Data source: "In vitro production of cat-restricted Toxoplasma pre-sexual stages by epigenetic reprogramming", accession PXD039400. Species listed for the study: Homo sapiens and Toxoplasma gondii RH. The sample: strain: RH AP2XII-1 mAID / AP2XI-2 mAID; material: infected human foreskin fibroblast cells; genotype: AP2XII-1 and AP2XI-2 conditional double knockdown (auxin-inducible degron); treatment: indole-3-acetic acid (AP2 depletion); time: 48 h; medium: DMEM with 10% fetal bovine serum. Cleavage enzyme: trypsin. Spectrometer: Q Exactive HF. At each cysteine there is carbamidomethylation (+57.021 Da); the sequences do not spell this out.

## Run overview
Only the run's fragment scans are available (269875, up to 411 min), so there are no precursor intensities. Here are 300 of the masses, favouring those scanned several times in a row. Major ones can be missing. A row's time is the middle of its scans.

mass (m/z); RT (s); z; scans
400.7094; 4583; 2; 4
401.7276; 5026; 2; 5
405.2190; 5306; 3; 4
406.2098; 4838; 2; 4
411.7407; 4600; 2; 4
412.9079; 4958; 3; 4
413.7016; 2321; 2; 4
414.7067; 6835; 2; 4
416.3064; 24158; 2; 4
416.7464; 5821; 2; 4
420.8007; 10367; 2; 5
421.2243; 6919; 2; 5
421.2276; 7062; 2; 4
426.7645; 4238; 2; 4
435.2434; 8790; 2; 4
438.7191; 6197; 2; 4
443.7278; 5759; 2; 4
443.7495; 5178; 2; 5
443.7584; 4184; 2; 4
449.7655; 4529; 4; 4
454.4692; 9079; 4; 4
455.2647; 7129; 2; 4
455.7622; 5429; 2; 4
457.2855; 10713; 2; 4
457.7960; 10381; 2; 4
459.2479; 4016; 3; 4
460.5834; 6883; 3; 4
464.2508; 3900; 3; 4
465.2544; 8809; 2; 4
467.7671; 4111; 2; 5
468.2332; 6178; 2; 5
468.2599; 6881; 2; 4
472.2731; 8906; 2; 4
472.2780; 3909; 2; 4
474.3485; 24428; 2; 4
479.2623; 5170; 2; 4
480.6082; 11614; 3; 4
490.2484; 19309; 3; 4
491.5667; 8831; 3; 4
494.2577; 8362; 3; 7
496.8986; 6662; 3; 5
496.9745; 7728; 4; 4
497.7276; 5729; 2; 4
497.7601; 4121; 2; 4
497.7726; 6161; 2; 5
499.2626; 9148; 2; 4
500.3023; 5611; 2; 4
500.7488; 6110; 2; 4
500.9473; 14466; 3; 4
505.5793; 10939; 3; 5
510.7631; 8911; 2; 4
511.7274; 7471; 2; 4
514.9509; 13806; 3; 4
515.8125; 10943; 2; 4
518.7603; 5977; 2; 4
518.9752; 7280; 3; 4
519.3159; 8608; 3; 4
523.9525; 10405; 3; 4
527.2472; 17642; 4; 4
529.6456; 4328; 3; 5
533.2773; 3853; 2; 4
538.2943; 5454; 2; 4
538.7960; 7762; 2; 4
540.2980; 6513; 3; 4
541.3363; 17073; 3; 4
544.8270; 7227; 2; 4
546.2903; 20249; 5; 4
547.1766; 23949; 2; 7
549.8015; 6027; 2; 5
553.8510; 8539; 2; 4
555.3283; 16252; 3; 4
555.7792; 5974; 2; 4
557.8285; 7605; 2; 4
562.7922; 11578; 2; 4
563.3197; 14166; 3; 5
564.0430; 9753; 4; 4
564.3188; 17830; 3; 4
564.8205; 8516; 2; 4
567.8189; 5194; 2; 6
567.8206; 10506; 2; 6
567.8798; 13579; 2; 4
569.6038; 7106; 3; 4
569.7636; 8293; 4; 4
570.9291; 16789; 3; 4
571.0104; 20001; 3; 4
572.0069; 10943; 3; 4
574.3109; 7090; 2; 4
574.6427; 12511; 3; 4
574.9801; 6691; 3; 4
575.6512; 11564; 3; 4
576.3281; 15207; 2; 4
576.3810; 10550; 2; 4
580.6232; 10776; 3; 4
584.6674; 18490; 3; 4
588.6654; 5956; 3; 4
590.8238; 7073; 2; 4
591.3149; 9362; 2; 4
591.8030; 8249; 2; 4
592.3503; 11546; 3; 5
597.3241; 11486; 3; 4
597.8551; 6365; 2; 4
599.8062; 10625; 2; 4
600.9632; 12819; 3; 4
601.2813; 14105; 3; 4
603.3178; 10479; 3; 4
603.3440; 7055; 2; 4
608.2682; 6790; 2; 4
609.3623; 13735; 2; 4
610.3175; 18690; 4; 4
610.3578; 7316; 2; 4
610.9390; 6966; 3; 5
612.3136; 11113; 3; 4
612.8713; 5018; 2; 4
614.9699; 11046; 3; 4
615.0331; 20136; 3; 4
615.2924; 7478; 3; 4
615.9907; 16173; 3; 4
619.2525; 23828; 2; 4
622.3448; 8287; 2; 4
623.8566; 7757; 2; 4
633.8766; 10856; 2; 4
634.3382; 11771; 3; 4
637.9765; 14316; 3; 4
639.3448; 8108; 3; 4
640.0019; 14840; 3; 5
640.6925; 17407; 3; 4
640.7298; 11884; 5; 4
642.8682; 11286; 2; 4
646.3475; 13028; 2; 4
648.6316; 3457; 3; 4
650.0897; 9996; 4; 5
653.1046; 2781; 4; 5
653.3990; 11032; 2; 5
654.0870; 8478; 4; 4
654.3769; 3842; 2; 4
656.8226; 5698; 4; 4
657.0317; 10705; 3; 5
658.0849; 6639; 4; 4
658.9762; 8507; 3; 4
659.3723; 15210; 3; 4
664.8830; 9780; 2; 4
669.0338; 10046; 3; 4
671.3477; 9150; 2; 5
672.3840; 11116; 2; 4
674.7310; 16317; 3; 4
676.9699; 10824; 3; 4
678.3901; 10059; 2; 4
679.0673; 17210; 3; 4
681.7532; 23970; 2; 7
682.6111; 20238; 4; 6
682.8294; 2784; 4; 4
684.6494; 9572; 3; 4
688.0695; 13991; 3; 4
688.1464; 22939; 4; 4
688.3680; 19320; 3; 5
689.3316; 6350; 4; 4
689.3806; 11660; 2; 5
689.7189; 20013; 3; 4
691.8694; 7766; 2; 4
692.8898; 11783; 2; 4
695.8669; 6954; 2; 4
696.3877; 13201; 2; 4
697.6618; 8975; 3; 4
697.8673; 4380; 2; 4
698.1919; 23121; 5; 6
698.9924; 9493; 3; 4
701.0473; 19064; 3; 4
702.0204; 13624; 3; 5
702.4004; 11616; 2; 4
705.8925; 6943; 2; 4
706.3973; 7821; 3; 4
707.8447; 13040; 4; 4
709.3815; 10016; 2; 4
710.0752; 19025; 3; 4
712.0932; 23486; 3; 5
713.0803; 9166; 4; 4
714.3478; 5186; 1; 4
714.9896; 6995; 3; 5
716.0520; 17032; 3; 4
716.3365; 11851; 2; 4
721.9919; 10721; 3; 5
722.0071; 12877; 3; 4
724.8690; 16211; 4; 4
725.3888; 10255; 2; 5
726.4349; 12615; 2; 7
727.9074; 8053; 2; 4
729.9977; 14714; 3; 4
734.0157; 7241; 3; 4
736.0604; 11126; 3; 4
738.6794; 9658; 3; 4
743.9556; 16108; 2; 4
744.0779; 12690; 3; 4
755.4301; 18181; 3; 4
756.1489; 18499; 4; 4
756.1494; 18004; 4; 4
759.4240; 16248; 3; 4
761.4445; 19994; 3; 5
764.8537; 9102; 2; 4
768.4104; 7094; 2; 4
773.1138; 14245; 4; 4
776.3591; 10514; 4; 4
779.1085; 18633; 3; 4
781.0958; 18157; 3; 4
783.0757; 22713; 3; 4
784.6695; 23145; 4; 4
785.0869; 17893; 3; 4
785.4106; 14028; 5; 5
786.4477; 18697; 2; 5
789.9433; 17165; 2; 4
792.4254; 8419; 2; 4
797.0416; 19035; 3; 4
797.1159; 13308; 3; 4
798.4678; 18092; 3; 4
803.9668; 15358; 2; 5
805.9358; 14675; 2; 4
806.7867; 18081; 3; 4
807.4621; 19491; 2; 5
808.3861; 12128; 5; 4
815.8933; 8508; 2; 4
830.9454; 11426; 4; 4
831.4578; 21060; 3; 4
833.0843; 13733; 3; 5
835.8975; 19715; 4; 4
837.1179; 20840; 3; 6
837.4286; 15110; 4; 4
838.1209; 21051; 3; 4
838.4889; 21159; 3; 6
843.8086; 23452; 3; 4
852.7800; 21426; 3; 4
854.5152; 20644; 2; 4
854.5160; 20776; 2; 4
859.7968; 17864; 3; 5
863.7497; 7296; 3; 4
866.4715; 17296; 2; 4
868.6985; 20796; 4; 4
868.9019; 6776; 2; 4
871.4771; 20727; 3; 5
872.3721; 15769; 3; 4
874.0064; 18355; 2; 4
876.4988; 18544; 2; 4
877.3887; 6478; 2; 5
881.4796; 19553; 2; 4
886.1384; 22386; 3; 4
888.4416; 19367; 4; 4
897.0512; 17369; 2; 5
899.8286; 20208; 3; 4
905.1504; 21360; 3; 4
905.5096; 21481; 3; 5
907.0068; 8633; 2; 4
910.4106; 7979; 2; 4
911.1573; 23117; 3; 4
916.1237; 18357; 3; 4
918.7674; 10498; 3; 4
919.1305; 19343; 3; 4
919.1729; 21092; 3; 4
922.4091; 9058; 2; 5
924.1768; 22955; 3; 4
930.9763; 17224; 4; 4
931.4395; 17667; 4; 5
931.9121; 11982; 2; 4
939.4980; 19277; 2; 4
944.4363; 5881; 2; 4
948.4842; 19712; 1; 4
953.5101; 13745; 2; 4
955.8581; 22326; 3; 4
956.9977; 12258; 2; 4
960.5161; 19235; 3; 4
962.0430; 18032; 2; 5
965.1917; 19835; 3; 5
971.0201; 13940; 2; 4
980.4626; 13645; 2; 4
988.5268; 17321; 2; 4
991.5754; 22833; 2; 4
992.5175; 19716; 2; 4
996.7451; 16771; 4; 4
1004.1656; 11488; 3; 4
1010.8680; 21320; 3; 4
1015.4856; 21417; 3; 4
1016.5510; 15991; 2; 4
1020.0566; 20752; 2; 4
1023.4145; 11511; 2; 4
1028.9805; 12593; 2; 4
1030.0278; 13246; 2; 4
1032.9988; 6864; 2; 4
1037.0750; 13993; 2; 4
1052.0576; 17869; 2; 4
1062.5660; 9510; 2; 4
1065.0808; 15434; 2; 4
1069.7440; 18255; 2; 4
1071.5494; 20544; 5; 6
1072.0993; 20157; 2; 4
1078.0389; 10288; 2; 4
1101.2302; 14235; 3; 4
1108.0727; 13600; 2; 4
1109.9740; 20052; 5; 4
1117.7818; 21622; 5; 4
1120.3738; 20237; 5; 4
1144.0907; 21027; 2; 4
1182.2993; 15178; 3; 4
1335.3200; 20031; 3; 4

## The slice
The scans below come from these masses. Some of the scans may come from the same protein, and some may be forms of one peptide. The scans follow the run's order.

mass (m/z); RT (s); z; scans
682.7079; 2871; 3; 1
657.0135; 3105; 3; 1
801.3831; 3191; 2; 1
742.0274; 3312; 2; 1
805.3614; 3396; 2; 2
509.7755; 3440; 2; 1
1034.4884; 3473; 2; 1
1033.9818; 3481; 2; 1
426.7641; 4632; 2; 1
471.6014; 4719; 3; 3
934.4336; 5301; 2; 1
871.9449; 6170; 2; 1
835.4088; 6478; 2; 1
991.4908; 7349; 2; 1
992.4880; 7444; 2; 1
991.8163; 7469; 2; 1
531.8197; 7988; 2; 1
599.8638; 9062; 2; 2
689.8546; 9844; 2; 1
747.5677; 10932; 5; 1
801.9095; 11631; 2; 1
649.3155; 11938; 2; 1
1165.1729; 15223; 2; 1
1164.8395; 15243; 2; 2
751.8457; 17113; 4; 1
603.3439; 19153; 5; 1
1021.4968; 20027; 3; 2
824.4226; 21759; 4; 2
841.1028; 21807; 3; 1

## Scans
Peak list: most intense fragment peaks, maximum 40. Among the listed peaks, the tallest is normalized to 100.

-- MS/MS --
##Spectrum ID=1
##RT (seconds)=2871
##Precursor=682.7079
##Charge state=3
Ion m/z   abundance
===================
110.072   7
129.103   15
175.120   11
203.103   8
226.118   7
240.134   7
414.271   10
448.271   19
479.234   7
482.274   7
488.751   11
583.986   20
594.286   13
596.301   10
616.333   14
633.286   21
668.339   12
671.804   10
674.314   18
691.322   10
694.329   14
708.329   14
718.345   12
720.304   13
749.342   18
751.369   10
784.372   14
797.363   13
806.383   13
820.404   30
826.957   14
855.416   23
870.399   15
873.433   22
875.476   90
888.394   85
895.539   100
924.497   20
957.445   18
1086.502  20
Peptide: AGAPPPSGSAVSTAPQQKPIGK
Probability: 0.60
Alternatives: nothing close
Source protein: SRSF protein kinase 2 (SRPK2, P78362, Homo sapiens), if the peptide is right
Interpreted peaks:
m/z 895.539: y_8
m/z 875.476: y_18++
m/z 448.271: y_8++
m/z 129.103: y_1-H2O
m/z 826.957: y_17++
m/z 414.271: y_4
m/z 226.118: int. GAP
m/z 482.274: int. PQQK

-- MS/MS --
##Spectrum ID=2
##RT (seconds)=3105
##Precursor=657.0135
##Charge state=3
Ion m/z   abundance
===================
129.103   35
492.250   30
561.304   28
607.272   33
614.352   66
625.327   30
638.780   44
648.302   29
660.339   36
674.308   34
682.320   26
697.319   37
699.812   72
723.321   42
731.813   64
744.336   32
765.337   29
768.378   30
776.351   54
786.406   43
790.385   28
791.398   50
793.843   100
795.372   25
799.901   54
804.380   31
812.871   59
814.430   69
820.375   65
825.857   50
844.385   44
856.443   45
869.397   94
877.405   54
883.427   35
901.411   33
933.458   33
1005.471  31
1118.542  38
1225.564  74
Peptide: EKLEETTQHQTVEAVVK
Probability: 0.60
Alternatives: nothing close
Source protein: FAD binding domain-containing protein (BN1205_023100, B6KJV0, Toxoplasma gondii), if the peptide is right
Interpreted peaks:
m/z 799.901: y_14++
m/z 791.398: y_14-NH3++
m/z 856.443: y_15++
m/z 129.103: y_1-H2O
m/z 804.380: b_14-NH3++
m/z 768.378: b_13-H2O++
m/z 561.304: y_10-NH3++
Apparently also in the isolation window: VDCTQHYELCSGNQVR [z=3] - y_6 660.339, y_7 820.375, y_8 933.458, y_10 1225.564

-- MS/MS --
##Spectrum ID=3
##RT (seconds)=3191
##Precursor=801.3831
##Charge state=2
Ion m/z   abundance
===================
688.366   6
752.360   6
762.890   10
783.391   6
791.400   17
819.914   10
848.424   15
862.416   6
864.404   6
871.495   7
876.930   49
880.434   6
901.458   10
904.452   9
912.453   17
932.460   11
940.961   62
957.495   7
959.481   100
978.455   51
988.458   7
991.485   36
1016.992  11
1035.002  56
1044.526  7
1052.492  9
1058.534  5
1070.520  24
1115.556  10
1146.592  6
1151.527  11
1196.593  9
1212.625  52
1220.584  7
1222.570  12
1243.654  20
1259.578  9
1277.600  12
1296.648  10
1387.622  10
Peptide: TLGASGHPAEDDYIR
Probability: 0.60
Alternatives: nothing close
Source protein: Transmembrane protein (TGVEG_220390, A0A125YNG3, Toxoplasma gondii), if the peptide is right
Interpreted peaks:
m/z 978.455: y_8
m/z 1387.622: y_13
m/z 1259.578: y_11

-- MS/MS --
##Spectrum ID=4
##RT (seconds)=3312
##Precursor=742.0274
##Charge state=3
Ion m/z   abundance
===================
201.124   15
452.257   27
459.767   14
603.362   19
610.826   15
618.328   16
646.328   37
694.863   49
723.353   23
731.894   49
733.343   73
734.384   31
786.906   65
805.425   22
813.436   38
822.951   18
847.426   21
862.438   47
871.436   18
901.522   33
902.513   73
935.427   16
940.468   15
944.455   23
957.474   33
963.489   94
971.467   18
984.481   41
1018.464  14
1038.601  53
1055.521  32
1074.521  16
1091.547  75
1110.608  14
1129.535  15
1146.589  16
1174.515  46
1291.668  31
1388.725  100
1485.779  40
Peptide: EVSDGYSPPSLQTGSDATQKR via the M+1 peak
Probability: 0.90
Alternatives: nothing close
Source protein: Clathrin light chain (BN1205_035190, B6KT79, Toxoplasma gondii)
Interpreted peaks:
m/z 1388.725: y_13
m/z 963.489: y_9
m/z 1091.547: y_10
m/z 786.906: y_15++
m/z 694.863: y_13++
m/z 862.438: y_8
m/z 1485.779: y_14
m/z 646.328: y_12++
m/z 1291.668: y_12
m/z 734.384: y_14-H2O++
m/z 805.425: y_7
m/z 603.362: y_5
m/z 1074.521: y_10-NH3
m/z 201.124: a_2

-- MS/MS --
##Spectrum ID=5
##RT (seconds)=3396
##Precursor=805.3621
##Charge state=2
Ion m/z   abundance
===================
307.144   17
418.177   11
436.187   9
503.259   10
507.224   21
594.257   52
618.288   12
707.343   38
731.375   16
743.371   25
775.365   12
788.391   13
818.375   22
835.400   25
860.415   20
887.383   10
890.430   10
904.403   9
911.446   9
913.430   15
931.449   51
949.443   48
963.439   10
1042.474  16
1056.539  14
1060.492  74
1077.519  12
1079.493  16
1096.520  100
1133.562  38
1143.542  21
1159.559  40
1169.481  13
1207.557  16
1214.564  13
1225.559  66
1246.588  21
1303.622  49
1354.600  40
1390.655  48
Peptide: M[Oxidation]ASGSVEAEIDEQAR via the M+1 peak
Probability: 0.99
Alternatives: nothing close
Source protein: Clathrin light chain (BN1205_035190, B6KT79, Toxoplasma gondii)
Interpreted peaks:
m/z 1060.492: y_9
m/z 931.449: y_8
m/z 1303.622: y_12
m/z 1390.655: y_13
m/z 1159.559: y_10
m/z 1246.588: y_11
m/z 860.415: y_7
m/z 1042.474: y_9-H2O
m/z 731.375: y_6
m/z 913.430: y_8-H2O
m/z 618.288: y_5
m/z 503.259: y_4

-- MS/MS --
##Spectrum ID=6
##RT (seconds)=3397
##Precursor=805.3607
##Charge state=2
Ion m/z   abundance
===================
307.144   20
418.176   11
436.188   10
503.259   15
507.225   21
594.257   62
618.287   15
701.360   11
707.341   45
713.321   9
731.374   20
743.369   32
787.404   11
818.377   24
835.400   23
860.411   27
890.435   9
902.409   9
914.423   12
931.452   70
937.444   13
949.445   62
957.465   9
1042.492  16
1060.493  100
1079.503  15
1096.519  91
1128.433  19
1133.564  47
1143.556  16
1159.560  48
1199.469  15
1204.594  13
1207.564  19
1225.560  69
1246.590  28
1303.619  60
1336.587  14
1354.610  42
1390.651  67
Peptide: M[Oxidation]ASGSVEAEIDEQAR via the M+1 peak
Probability: 0.99
Alternatives: nothing close
Source protein: Clathrin light chain (BN1205_035190, B6KT79, Toxoplasma gondii)
Interpreted peaks:
m/z 1060.493: y_9
m/z 931.452: y_8
m/z 1390.651: y_13
m/z 1303.619: y_12
m/z 1159.560: y_10
m/z 1246.590: y_11
m/z 860.411: y_7
m/z 731.374: y_6
m/z 1042.492: y_9-H2O
m/z 618.287: y_5
m/z 503.259: y_4
m/z 914.423: y_8-NH3

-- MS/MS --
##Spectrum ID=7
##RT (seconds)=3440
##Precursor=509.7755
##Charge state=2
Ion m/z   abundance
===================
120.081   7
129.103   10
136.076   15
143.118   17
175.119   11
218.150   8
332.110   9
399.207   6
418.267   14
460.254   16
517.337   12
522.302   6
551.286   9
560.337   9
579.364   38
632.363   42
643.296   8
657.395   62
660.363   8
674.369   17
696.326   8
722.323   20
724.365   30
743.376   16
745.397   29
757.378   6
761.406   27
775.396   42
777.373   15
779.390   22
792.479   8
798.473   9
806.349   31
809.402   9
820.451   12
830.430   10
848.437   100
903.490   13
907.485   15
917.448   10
Peptide: GLSEDVSIAK
Probability: 0.99
Alternatives: nothing close
Source protein: U5 small nuclear ribonucleoprotein, putative (BN1205_033450, A0A0F7UWW2, Toxoplasma gondii)
Interpreted peaks:
m/z 848.437: y_8
m/z 632.363: y_6
m/z 761.406: y_7
m/z 143.118: a_2
m/z 418.267: y_4
m/z 517.337: y_5
m/z 830.430: y_8-H2O
m/z 129.103: y_1-H2O
m/z 332.110: int. SED
m/z 218.150: y_2

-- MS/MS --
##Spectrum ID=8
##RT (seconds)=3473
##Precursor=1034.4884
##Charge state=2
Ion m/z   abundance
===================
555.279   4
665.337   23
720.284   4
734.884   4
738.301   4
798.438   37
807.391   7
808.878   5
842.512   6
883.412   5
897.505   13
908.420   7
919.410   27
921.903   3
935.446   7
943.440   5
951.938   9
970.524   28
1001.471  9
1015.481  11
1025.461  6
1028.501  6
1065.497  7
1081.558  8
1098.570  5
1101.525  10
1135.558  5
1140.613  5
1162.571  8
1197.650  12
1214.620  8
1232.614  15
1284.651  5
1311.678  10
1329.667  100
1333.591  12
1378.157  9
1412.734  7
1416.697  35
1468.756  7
Peptide: EVSDGYSPPSLQTGSDATQK via the M+1 peak
Probability: 0.90
Alternatives: nothing close
Source protein: Clathrin light chain (BN1205_035190, B6KT79, Toxoplasma gondii)
Interpreted peaks:
m/z 1329.667: y_13
m/z 1416.697: y_14
m/z 665.337: y_13++
m/z 1232.614: y_12
m/z 935.446: y_9
m/z 807.391: y_8
m/z 1025.461: p-NH3++
m/z 1135.558: y_11
m/z 720.284: b_7-H2O
m/z 738.301: b_7

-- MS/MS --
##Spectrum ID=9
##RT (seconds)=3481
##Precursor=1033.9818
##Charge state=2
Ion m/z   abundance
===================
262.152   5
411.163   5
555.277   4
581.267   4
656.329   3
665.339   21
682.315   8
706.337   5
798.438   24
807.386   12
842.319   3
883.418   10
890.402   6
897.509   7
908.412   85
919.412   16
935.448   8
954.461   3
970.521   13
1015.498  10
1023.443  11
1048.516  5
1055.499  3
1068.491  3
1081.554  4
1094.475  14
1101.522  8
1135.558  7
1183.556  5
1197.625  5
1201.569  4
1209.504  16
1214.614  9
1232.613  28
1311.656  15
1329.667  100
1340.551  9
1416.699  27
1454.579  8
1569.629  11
Peptide: EVSDGYSPPSLQTGSDATQK
Probability: 0.90
Alternatives: nothing close
Source protein: Clathrin light chain (BN1205_035190, B6KT79, Toxoplasma gondii)
Interpreted peaks:
m/z 1329.667: y_13
m/z 1232.613: y_12
m/z 1416.699: y_14
m/z 665.339: y_13++
m/z 1311.656: y_13-H2O
m/z 807.386: y_8
m/z 1214.614: y_12-H2O
m/z 935.448: y_9
m/z 1135.558: y_11
m/z 706.337: y_7
m/z 656.329: y_13-H2O++

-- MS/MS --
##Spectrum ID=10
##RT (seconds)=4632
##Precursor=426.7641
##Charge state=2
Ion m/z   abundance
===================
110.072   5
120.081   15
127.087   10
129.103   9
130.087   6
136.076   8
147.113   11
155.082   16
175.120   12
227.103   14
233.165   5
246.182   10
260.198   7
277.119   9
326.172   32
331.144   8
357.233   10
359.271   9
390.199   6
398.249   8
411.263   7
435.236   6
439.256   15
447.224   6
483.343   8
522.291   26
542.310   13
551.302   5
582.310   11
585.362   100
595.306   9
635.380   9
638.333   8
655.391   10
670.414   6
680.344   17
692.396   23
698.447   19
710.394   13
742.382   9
Peptide: DLPLGLPK
Probability: 0.25
Alternatives: nothing close
Source protein: Flagellar/basal body protein (TGVEG_265780, V4ZMY1, Toxoplasma gondii), if the peptide is right
Interpreted peaks:
m/z 326.172: b_3
m/z 439.256: b_4
m/z 147.113: y_1
m/z 129.103: y_1-H2O
m/z 411.263: a_4
m/z 130.087: y_1-NH3
Apparently also in the isolation window: CGLFEVK [z=2] - y_2 246.182, b_3 331.144, y_4 522.291, y_5 635.380, y_6 692.396

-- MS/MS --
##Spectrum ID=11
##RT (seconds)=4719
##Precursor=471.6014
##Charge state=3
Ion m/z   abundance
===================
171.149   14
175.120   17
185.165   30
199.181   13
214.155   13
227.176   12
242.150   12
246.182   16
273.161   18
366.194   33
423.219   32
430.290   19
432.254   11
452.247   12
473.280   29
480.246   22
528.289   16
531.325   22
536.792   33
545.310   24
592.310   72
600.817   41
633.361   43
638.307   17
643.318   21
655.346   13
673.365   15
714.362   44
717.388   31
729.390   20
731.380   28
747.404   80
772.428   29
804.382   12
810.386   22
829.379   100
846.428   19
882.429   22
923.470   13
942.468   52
Peptide: VIQLIDADDRVR
Probability: 0.99
Alternatives: nothing close
Source protein: Clathrin light chain (BN1205_035190, B6KT79, Toxoplasma gondii)
Interpreted peaks:
m/z 829.379: y_7-NH3
m/z 592.310: y_10-NH3++
m/z 942.468: y_8-NH3
m/z 714.362: y_6-NH3
m/z 600.817: y_10++
m/z 366.194: y_6++
m/z 536.792: y_9++
m/z 185.165: a_2
m/z 731.380: y_6
m/z 545.310: y_4
m/z 480.246: y_8++
m/z 643.318: y_5-NH3
m/z 430.290: y_3
m/z 273.161: y_4++
m/z 175.120: y_1
m/z 528.289: y_4-NH3
m/z 214.155: int. IQ-CO
m/z 199.181: int. LI-CO
m/z 242.150: int. IQ
m/z 227.176: int. LI

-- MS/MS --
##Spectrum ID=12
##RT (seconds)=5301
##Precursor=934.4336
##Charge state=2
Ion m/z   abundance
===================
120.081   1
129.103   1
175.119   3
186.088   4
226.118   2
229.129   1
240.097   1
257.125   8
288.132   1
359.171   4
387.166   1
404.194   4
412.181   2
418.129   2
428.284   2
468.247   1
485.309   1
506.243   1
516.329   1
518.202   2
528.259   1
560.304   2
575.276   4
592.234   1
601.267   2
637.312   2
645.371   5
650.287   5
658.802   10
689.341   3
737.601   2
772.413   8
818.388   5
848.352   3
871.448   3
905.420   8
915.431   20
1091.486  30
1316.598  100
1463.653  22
Peptide: NAAFFPQGESEEENLGK via the M+1 peak
Probability: 0.99
Alternatives: nothing close
Source protein: FAD binding domain-containing protein (BN1205_023100, B6KJV0, Toxoplasma gondii)
Interpreted peaks:
m/z 1316.598: y_12
m/z 1091.486: y_10
m/z 1463.653: y_13
m/z 658.802: y_12++
m/z 905.420: y_8
m/z 257.125: b_3
m/z 818.388: y_7
m/z 650.287: y_12-NH3++
m/z 404.194: b_4
m/z 186.088: b_2
m/z 689.341: y_6
m/z 560.304: y_5
m/z 601.267: y_11-H2O++
m/z 226.118: int. PQ
m/z 412.181: int. PQGE
m/z 387.166: b_4-NH3
m/z 120.081: Imm-F
m/z 229.129: a_3
m/z 129.103: y_1-H2O
m/z 240.097: b_3-NH3

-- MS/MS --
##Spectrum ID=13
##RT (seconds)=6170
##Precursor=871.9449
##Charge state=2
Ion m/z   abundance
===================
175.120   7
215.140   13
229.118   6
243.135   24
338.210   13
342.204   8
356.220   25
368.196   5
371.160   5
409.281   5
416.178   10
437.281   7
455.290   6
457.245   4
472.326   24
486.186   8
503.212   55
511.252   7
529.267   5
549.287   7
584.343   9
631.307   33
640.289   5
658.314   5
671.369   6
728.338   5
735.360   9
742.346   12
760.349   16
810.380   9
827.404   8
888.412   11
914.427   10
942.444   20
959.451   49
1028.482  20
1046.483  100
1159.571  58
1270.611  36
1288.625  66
Peptide: ELLVELSAQEKPGESN
Probability: 0.99
Alternatives: nothing close
Source protein: Clathrin light chain (BN1205_035190, B6KT79, Toxoplasma gondii)
Interpreted peaks:
m/z 1046.483: y_10
m/z 1288.625: y_12
m/z 1159.571: y_11
m/z 503.212: y_5
m/z 959.451: y_9
m/z 1270.611: y_12-H2O
m/z 631.307: y_6
m/z 356.220: b_3
m/z 243.135: b_2
m/z 1028.482: y_10-H2O
m/z 760.349: y_7
m/z 215.140: a_2
m/z 338.210: b_3-H2O
m/z 742.346: y_7-H2O
m/z 888.412: y_8
m/z 416.178: int. SAQE
m/z 584.343: b_5
m/z 486.186: y_5-NH3
m/z 342.204: int. LVE
m/z 437.281: b_4-H2O
m/z 455.290: b_4
m/z 229.118: int. VE
m/z 371.160: int. PGES
m/z 457.245: int. AQEK

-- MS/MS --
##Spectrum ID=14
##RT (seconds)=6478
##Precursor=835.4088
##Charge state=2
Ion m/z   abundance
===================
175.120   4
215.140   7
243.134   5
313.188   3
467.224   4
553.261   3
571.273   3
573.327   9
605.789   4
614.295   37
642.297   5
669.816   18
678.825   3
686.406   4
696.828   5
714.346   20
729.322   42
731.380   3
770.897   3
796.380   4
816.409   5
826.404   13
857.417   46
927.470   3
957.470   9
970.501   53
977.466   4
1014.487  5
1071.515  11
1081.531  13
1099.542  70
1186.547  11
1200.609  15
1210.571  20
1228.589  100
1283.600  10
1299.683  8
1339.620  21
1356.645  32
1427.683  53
Peptide: ELAQEELKDFYER
Probability: 0.99
Alternatives: nothing close
Source protein: Clathrin light chain (BN1205_035190, B6KT79, Toxoplasma gondii)
Interpreted peaks:
m/z 1228.589: y_9
m/z 1099.542: y_8
m/z 1427.683: y_11
m/z 970.501: y_7
m/z 857.417: y_6
m/z 729.322: y_5
m/z 614.295: y_4
m/z 1356.645: y_10
m/z 1339.620: y_10-NH3
m/z 1210.571: y_9-H2O
m/z 714.346: y_11++
m/z 669.816: y_10-H2O++
m/z 1081.531: y_8-H2O
m/z 826.404: p-H2O++
m/z 215.140: a_2
m/z 243.134: b_2
m/z 796.380: b_7-NH3
m/z 467.224: y_3
m/z 605.789: y_9-H2O++
m/z 175.120: y_1
m/z 678.825: y_10++
m/z 313.188: int. LAQ
m/z 571.273: b_5
m/z 553.261: b_5-H2O

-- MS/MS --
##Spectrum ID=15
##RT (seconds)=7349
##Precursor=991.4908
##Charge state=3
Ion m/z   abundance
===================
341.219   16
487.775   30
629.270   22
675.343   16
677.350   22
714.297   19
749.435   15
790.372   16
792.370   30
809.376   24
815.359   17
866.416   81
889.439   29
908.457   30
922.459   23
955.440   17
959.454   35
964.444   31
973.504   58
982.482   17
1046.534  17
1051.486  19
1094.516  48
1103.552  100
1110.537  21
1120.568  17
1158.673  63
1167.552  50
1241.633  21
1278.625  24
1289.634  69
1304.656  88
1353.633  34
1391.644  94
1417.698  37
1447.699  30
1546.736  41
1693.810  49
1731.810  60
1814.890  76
Peptide: VGPNAQANGVYGLPQDSPLGEATHEEPPK
Probability: 0.60
Alternatives: nothing close
Source protein: Clathrin light chain (BN1205_035190, B6KT79, Toxoplasma gondii), if the peptide is right
Interpreted peaks:
m/z 1304.656: y_12
m/z 866.416: y_16++
m/z 1731.810: y_16
m/z 1094.516: y_10
m/z 908.457: b_10
m/z 792.370: b_9-NH3
m/z 1241.633: b_13
m/z 1110.537: b_12-H2O
m/z 341.219: y_3

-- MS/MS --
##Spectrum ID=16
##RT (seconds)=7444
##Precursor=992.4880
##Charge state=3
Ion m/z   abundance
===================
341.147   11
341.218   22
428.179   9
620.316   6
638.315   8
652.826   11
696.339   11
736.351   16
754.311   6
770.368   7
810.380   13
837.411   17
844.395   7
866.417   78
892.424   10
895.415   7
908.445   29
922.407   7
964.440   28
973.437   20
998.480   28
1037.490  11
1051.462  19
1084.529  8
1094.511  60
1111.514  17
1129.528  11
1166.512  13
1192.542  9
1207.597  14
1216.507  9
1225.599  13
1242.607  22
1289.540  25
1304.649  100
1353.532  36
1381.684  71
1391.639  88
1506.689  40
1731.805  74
Peptide: VGPNAQAN[Deamidated]GVYGLPQDSPLGEATHEEPPK via the M+2 peak
Probability: 0.85
Alternatives: nothing close
Source protein: Clathrin light chain (BN1205_035190, B6KT79, Toxoplasma gondii)
Interpreted peaks:
m/z 1304.649: y_12
m/z 866.417: y_16++
m/z 1731.805: y_16
m/z 1094.511: y_10
m/z 1506.689: y_14
m/z 908.445: y_8
m/z 341.218: y_3
m/z 1242.607: b_13
m/z 1111.514: b_12-H2O
m/z 837.411: y_7
m/z 736.351: y_6
m/z 1207.597: y_11
m/z 810.380: b_9
m/z 1225.599: b_13-NH3
m/z 652.826: y_12++
m/z 696.339: y_13++
m/z 1037.490: y_9
m/z 341.147: int. PQD
m/z 1129.528: b_12
m/z 892.424: b_10-NH3
m/z 428.179: int. PQDS
m/z 638.315: b_7
m/z 620.316: b_7-H2O

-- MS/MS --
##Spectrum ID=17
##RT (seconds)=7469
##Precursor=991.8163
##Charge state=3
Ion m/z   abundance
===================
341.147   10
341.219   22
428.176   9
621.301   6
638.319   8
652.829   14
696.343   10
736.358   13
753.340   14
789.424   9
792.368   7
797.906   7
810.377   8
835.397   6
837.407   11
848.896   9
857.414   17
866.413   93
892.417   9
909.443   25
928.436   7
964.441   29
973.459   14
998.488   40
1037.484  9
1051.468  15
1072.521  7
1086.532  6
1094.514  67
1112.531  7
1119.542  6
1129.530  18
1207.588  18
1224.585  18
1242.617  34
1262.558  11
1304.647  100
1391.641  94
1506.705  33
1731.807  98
Peptide: VGPNAQAN[Deamidated]GVYGLPQDSPLGEATHEEPPK
Probability: 0.90
Alternatives: VGPN[Deamidated]AQANGVYGLPQDSPLGEATHEEPPK [0.05]
Source protein: Clathrin light chain (BN1205_035190, B6KT79, Toxoplasma gondii)
Interpreted peaks, assuming the first:
m/z 1304.647: y_12
m/z 1731.807: y_16
m/z 866.413: y_16++
m/z 1094.514: y_10
m/z 1242.617: b_13
m/z 1506.705: y_14
m/z 909.443: b_10
m/z 341.219: y_3
m/z 1224.585: b_13-H2O
m/z 1129.530: b_12
m/z 1207.588: y_11
m/z 857.414: y_16-H2O++
m/z 753.340: b_8
m/z 652.829: y_12++
m/z 736.358: y_6
m/z 837.407: y_7
m/z 696.343: y_13++
m/z 341.147: int. PQD
m/z 1037.484: y_9
m/z 892.417: b_10-NH3
m/z 428.176: int. PQDS
m/z 810.377: b_9
m/z 638.319: b_7
m/z 1072.521: b_11
m/z 792.368: b_9-H2O
m/z 621.301: b_7-NH3

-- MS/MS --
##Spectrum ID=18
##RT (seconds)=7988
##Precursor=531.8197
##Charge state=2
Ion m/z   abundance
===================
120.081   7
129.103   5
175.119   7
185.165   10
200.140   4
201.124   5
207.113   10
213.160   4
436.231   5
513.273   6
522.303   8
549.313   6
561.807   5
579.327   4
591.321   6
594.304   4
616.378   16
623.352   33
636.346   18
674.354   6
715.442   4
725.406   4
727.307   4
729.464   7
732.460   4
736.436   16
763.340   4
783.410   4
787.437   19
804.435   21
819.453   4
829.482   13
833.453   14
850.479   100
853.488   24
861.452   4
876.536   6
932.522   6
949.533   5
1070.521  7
Peptide: LVNITFISR
Probability: 0.99
Alternatives: nothing close
Source protein: FAD binding domain-containing protein (BN1205_023100, B6KJV0, Toxoplasma gondii)
Interpreted peaks:
m/z 850.479: y_7
m/z 623.352: y_5
m/z 736.436: y_6
m/z 833.453: y_7-NH3
m/z 185.165: a_2
m/z 522.303: y_4
m/z 120.081: Imm-F
m/z 175.119: y_1
m/z 932.522: y_8-NH3
m/z 201.124: int. IS
m/z 213.160: b_2

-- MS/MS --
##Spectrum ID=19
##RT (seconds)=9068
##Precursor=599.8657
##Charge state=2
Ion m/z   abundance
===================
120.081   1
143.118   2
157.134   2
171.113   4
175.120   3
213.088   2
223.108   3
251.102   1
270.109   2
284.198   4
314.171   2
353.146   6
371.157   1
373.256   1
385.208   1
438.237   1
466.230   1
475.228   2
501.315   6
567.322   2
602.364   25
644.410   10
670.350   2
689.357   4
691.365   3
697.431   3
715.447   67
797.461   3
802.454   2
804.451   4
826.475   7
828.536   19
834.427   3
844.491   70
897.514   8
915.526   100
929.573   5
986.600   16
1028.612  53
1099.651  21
Peptide: VALAELTQVVR
Probability: 0.99
Alternatives: nothing close
Source protein: Transmembrane protein (TGVEG_220390, A0A125YNG3, Toxoplasma gondii)
Interpreted peaks:
m/z 915.526: y_8
m/z 844.491: y_7
m/z 715.447: y_6
m/z 1028.612: y_9
m/z 602.364: y_5
m/z 1099.651: y_10
m/z 897.514: y_8-H2O
m/z 826.475: b_8
m/z 501.315: y_4
m/z 284.198: b_3
m/z 171.113: b_2
m/z 175.120: y_1
m/z 697.431: y_6-H2O
m/z 314.171: int. LAE
m/z 143.118: a_2
m/z 385.208: int. ALAE
m/z 373.256: y_3

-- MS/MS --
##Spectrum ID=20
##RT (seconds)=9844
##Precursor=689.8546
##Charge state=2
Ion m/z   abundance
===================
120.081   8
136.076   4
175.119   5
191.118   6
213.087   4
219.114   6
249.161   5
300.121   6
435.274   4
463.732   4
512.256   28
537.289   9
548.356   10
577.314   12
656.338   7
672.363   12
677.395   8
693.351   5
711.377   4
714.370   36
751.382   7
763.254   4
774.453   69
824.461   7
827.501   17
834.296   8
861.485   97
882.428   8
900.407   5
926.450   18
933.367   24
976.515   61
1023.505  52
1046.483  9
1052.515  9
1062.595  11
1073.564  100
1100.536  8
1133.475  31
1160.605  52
Peptide: AFSPDSPEILFR
Probability: 0.99
Alternatives: nothing close
Source protein: FAD binding domain-containing protein (BN1205_023100, B6KJV0, Toxoplasma gondii)
Interpreted peaks:
m/z 1073.564: y_9
m/z 861.485: y_7
m/z 774.453: y_6
m/z 976.515: y_8
m/z 1160.605: y_10
m/z 548.356: y_4
m/z 537.289: y_9++
m/z 120.081: Imm-F
m/z 677.395: y_5
m/z 300.121: int. SPD
m/z 191.118: a_2
m/z 219.114: b_2
m/z 175.119: y_1
m/z 435.274: y_3
m/z 213.087: int. PD

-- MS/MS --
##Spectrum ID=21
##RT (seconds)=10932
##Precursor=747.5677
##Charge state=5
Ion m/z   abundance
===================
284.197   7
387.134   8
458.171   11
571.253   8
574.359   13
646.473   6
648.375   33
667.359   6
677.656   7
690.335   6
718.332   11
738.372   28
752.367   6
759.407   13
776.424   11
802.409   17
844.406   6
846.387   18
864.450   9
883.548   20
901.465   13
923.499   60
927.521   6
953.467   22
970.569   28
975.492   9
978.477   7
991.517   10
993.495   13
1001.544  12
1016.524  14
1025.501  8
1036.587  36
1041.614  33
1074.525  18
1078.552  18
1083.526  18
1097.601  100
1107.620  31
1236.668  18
Peptide: unknown
Part of the spectrum fits: CPEALFQPSFLGK [z=2] - b_3 387.134, b_4 458.171, b_5 571.253, y_6 648.375, b_7 846.387, y_8 923.499, y_9 1036.587, y_10 1107.620, y_11 1236.668

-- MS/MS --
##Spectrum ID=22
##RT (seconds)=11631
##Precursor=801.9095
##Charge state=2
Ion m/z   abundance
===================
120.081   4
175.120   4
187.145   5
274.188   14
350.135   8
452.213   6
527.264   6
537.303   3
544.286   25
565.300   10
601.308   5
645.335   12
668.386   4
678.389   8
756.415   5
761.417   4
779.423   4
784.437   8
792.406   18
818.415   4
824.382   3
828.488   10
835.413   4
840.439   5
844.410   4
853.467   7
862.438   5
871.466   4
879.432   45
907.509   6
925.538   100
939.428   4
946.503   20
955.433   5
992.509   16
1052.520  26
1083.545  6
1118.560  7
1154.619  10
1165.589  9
Peptide: no confident match

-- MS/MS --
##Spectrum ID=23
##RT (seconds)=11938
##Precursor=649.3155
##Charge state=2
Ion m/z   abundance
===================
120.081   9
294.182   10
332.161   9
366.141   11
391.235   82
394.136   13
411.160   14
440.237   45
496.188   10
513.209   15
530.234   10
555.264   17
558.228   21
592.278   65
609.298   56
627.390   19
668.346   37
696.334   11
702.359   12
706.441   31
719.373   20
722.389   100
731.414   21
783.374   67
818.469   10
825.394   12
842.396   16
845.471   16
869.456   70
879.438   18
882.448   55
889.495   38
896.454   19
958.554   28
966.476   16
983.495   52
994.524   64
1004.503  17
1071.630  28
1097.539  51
Peptide: EANNFLW[Dioxidation]PFK
Probability: 0.90
Alternatives: nothing close
Source protein: Large ribosomal subunit protein uL30 (RPL7, P18124, Homo sapiens)
Interpreted peaks:
m/z 722.389: y_5
m/z 391.235: y_3
m/z 869.456: y_6
m/z 592.278: y_4-NH3
m/z 609.298: y_4
m/z 983.495: y_7
m/z 1097.539: y_8
m/z 558.228: b_5-H2O
m/z 966.476: y_7-NH3
m/z 411.160: b_4-H2O
m/z 294.182: y_2
m/z 120.081: Imm-F
m/z 332.161: int. LW[Dioxidation]

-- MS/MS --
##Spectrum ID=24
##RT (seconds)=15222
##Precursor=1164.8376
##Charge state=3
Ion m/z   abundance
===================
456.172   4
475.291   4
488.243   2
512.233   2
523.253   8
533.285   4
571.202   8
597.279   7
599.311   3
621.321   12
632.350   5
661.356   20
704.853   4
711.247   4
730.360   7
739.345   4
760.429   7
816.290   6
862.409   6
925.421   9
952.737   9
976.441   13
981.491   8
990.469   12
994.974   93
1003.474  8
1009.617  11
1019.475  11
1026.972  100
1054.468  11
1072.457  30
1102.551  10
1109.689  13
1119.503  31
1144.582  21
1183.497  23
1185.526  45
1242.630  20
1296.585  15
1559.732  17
Peptide: SSPQDDDAFFAEEPPVNDSFLEENDVFAM[Oxidation]GR via the M+1 peak
Probability: 0.60
Alternatives: nothing close
Source protein: Clathrin light chain (BN1205_035190, B6KT79, Toxoplasma gondii), if the peptide is right
Interpreted peaks:
m/z 1026.972: y_18++
m/z 994.974: y_18-CH4SO++
m/z 1119.503: y_10-CH4SO
m/z 1183.497: y_10
m/z 1296.585: y_11
m/z 1054.468: y_9
m/z 925.421: y_8
m/z 523.253: int. PPVND
m/z 597.279: y_5
m/z 816.290: b_8
m/z 632.350: y_6-CH4SO
m/z 456.172: int. PQDD
m/z 533.285: y_5-CH4SO

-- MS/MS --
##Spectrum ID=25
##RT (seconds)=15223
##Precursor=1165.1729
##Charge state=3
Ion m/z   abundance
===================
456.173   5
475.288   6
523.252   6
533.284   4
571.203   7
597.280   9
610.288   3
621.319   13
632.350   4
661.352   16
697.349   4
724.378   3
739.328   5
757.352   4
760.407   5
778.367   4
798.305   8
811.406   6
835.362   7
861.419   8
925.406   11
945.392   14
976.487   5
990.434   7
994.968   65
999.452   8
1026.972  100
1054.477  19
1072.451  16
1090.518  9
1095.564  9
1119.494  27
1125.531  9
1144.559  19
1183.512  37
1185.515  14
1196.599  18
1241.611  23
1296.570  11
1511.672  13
Peptide: SSPQDDDAFFAEEPPVNDSFLEENDVFAM[Oxidation]GR via the M+2 peak
Probability: 0.60
Alternatives: nothing close
Source protein: Clathrin light chain (BN1205_035190, B6KT79, Toxoplasma gondii), if the peptide is right
Interpreted peaks:
m/z 1026.972: y_18++
m/z 994.968: y_18-CH4SO++
m/z 1183.512: y_10
m/z 1054.477: y_9
m/z 1296.570: y_11
m/z 925.406: y_8
m/z 597.280: y_5
m/z 861.419: y_8-CH4SO
m/z 798.305: b_8-H2O
m/z 571.203: int. PQDDD
m/z 523.252: int. PPVND
m/z 456.173: int. PQDD
m/z 533.284: y_5-CH4SO
m/z 632.350: y_6-CH4SO
m/z 610.288: int. PPVNDS

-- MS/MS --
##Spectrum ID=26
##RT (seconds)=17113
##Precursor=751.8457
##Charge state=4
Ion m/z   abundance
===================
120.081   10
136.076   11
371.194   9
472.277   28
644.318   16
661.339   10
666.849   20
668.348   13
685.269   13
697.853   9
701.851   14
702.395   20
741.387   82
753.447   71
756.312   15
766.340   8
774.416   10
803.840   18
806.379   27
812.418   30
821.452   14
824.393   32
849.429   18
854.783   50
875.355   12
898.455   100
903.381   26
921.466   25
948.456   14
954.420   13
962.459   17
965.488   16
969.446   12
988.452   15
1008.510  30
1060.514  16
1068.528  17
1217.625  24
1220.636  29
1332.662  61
Peptide: THTCGQAFCLSMFDHWAIVPGDPLDK via the M+1 peak
Probability: 0.60
Alternatives: nothing close
Source protein: U5 small nuclear ribonucleoprotein, putative (BN1205_033450, A0A0F7UWW2, Toxoplasma gondii), if the peptide is right
Interpreted peaks:
m/z 741.387: y_7
m/z 472.277: y_4
m/z 903.381: b_8
m/z 962.459: y_17-NH3++
m/z 644.318: y_6
m/z 756.312: b_7
m/z 685.269: b_6
m/z 120.081: Imm-F
m/z 371.194: y_7++

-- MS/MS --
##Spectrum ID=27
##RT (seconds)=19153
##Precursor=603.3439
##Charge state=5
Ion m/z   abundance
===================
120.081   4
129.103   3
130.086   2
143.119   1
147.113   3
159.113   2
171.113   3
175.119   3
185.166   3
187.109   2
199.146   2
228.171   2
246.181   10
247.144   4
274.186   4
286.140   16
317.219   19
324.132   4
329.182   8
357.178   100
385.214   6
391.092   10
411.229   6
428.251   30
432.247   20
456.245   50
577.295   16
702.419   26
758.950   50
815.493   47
Peptide: VKDGAEQISVENLLLVLRPDGHILEVR
Probability: 0.60
Alternatives: nothing close
Source protein: FAD binding domain-containing protein (BN1205_023100, B6KJV0, Toxoplasma gondii), if the peptide is right
Interpreted peaks:
m/z 357.178: int. ENL
m/z 456.245: int. VENL
m/z 758.950: y_13++
m/z 815.493: y_14++
m/z 428.251: int. QISV
m/z 702.419: y_12++
m/z 329.182: int. QIS
m/z 385.214: y_3-H2O
m/z 274.186: y_2
m/z 175.119: y_1
m/z 228.171: b_2

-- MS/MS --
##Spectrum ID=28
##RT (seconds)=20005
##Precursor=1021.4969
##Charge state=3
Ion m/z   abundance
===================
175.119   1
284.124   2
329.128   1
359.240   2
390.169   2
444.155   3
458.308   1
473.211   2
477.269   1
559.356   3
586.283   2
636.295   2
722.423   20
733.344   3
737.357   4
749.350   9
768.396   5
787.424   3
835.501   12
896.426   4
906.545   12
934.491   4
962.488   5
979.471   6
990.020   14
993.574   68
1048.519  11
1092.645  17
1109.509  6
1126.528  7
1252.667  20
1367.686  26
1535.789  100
Peptide: LM[Oxidation]EPVYFTEIQCPADCVSAIYTVLAR
Probability: 0.99
Alternatives: nothing close
Source protein: U5 small nuclear ribonucleoprotein, putative (BN1205_033450, A0A0F7UWW2, Toxoplasma gondii)
Interpreted peaks:
m/z 1535.789: y_14
m/z 993.574: y_9
m/z 1367.686: y_12
m/z 1252.667: y_11
m/z 722.423: y_6
m/z 1092.645: y_10
m/z 835.501: y_7
m/z 906.545: y_8
m/z 749.350: b_6
m/z 1126.528: b_9
m/z 979.471: b_8-H2O
m/z 768.396: y_14++
m/z 896.426: b_7
m/z 559.356: y_5
m/z 444.155: int. CPAD
m/z 284.124: int. PAD
m/z 359.240: y_3
m/z 586.283: b_5
m/z 390.169: b_3
m/z 477.269: int. IYTV
m/z 175.119: y_1
m/z 329.128: int. CPA
m/z 458.308: y_4

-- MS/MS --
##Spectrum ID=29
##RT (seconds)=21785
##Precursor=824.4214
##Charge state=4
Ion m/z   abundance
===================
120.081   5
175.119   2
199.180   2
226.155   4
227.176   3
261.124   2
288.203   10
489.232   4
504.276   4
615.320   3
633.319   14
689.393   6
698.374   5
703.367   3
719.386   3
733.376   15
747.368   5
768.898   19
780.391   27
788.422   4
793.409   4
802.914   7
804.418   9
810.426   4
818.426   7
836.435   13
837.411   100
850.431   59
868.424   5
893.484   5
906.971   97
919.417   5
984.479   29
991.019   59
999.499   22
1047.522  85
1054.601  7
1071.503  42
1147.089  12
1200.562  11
Peptide: DM[Oxidation]PKPGTPLYIVHAYLPAIESFGFETDLR via the M+1 peak
Probability: 0.70
Alternatives: DMPKP[Oxidation]GTPLYIVHAYLPAIESFGFETDLR via the M+1 peak [0.25]
Source protein: U5 small nuclear ribonucleoprotein, putative (BN1205_033450, A0A0F7UWW2, Toxoplasma gondii)
Interpreted peaks, assuming the first:
m/z 837.411: y_7
m/z 906.971: b_16++
m/z 850.431: b_15++
m/z 991.019: b_18++
m/z 1071.503: y_9
m/z 984.479: y_8
m/z 780.391: y_6
m/z 768.898: b_14++
m/z 733.376: b_13++
m/z 633.319: y_5
m/z 1147.089: b_21-NH3++
m/z 1200.562: y_10
m/z 288.203: y_2
m/z 120.081: Imm-F
m/z 226.155: int. PK
m/z 504.276: y_4
m/z 615.320: b_11++
m/z 175.119: y_1

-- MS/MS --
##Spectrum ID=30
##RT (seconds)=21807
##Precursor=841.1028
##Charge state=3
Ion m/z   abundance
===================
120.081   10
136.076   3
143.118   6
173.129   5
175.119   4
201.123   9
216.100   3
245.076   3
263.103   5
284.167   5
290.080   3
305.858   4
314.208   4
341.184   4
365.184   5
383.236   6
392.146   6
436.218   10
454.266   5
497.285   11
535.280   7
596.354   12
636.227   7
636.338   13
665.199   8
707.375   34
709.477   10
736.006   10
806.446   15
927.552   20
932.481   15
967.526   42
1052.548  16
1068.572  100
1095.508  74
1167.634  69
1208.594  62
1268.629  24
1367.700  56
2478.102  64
Peptide: GIFDEYSQITSLVTEEIVNVHK
Probability: 0.90
Alternatives: nothing close
Source protein: Tyrosine-protein kinase Fer (FER, P16591, Homo sapiens)
Interpreted peaks:
m/z 1068.572: y_9
m/z 1167.634: y_10
m/z 967.526: y_8
m/z 596.354: y_5
m/z 497.285: y_4
m/z 120.081: Imm-F
m/z 143.118: a_2
m/z 383.236: y_3
m/z 392.146: int. FDE
m/z 314.208: int. LVT
m/z 136.076: Imm-Y

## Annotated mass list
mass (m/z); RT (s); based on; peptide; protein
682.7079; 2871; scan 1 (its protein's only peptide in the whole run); AGAPPPSGSAVSTAPQQKPIGK (uncertain); SRPK2, if the peptide is right (rests on one peptide)
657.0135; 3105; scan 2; EKLEETTQHQTVEAVVK (uncertain); FAD binding domain-containing protein (B6KJV0), if the peptide is right
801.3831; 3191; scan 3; TLGASGHPAEDDYIR (uncertain); Transmembrane protein (A0A125YNG3), if the peptide is right
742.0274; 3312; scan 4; EVSDGYSPPSLQTGSDATQKR via the M+1 peak; Clathrin light chain (B6KT79)
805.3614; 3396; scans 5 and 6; M[Oxidation]ASGSVEAEIDEQAR via the M+1 peak; Clathrin light chain (B6KT79)
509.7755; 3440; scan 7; GLSEDVSIAK; U5 small nuclear ribonucleoprotein, putative (A0A0F7UWW2)
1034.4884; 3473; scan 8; EVSDGYSPPSLQTGSDATQK via the M+1 peak; Clathrin light chain (B6KT79)
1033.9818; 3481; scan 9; EVSDGYSPPSLQTGSDATQK; Clathrin light chain (B6KT79)
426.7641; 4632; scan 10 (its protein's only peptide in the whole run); DLPLGLPK (only a guess); Flagellar/basal body protein (V4ZMY1), if the peptide is right (rests on one peptide)
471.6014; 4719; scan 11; VIQLIDADDRVR; Clathrin light chain (B6KT79)
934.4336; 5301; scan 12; NAAFFPQGESEEENLGK via the M+1 peak; FAD binding domain-containing protein (B6KJV0)
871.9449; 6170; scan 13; ELLVELSAQEKPGESN; Clathrin light chain (B6KT79)
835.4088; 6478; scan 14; ELAQEELKDFYER; Clathrin light chain (B6KT79)
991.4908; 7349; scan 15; VGPNAQANGVYGLPQDSPLGEATHEEPPK (uncertain); Clathrin light chain (B6KT79), if the peptide is right
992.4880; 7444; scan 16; VGPNAQAN[Deamidated]GVYGLPQDSPLGEATHEEPPK via the M+2 peak; Clathrin light chain (B6KT79)
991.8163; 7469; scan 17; VGPNAQAN[Deamidated]GVYGLPQDSPLGEATHEEPPK (site uncertain); Clathrin light chain (B6KT79)
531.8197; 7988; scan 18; LVNITFISR; FAD binding domain-containing protein (B6KJV0)
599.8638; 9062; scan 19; VALAELTQVVR; Transmembrane protein (A0A125YNG3)
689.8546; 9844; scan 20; AFSPDSPEILFR; FAD binding domain-containing protein (B6KJV0)
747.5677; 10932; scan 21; unknown; -
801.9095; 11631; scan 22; unknown; -
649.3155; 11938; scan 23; EANNFLW[Dioxidation]PFK; RPL7
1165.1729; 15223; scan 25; SSPQDDDAFFAEEPPVNDSFLEENDVFAM[Oxidation]GR via the M+2 peak (uncertain); Clathrin light chain (B6KT79), if the peptide is right
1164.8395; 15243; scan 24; SSPQDDDAFFAEEPPVNDSFLEENDVFAM[Oxidation]GR via the M+1 peak (uncertain); Clathrin light chain (B6KT79), if the peptide is right
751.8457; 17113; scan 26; THTCGQAFCLSMFDHWAIVPGDPLDK via the M+1 peak (uncertain); U5 small nuclear ribonucleoprotein, putative (A0A0F7UWW2), if the peptide is right
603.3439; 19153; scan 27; VKDGAEQISVENLLLVLRPDGHILEVR (uncertain); FAD binding domain-containing protein (B6KJV0), if the peptide is right
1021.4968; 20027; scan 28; LM[Oxidation]EPVYFTEIQCPADCVSAIYTVLAR; U5 small nuclear ribonucleoprotein, putative (A0A0F7UWW2)
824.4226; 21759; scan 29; DM[Oxidation]PKPGTPLYIVHAYLPAIESFGFETDLR via the M+1 peak (site uncertain); U5 small nuclear ribonucleoprotein, putative (A0A0F7UWW2)
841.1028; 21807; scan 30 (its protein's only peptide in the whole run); GIFDEYSQITSLVTEEIVNVHK; FER (rests on one peptide)

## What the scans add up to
- Scans 4, 5, 6, 8, 9, 11, 13, 14, 16 and 17: 7 peptides of Clathrin light chain (BN1205_035190, B6KT79, Toxoplasma gondii). These scans cover residues 114-134, 142-170, 180-194, 224-236, 270-281 and 308-323 of its 323 residues. Scans 15, 24 and 25 may belong here too.
- Scans 7, 28 and 29: 3 peptides of U5 small nuclear ribonucleoprotein, putative (BN1205_033450, A0A0F7UWW2, Toxoplasma gondii). These scans cover residues 866-891, 899-927 and 981-990 of its 1008 residues. Scan 26 may belong here too.
- Scans 12, 18 and 20: 3 peptides of FAD binding domain-containing protein (BN1205_023100, B6KJV0, Toxoplasma gondii). These scans cover residues 363-374, 462-470 and 679-695 of its 1204 residues. Scans 2 and 27 may belong here too.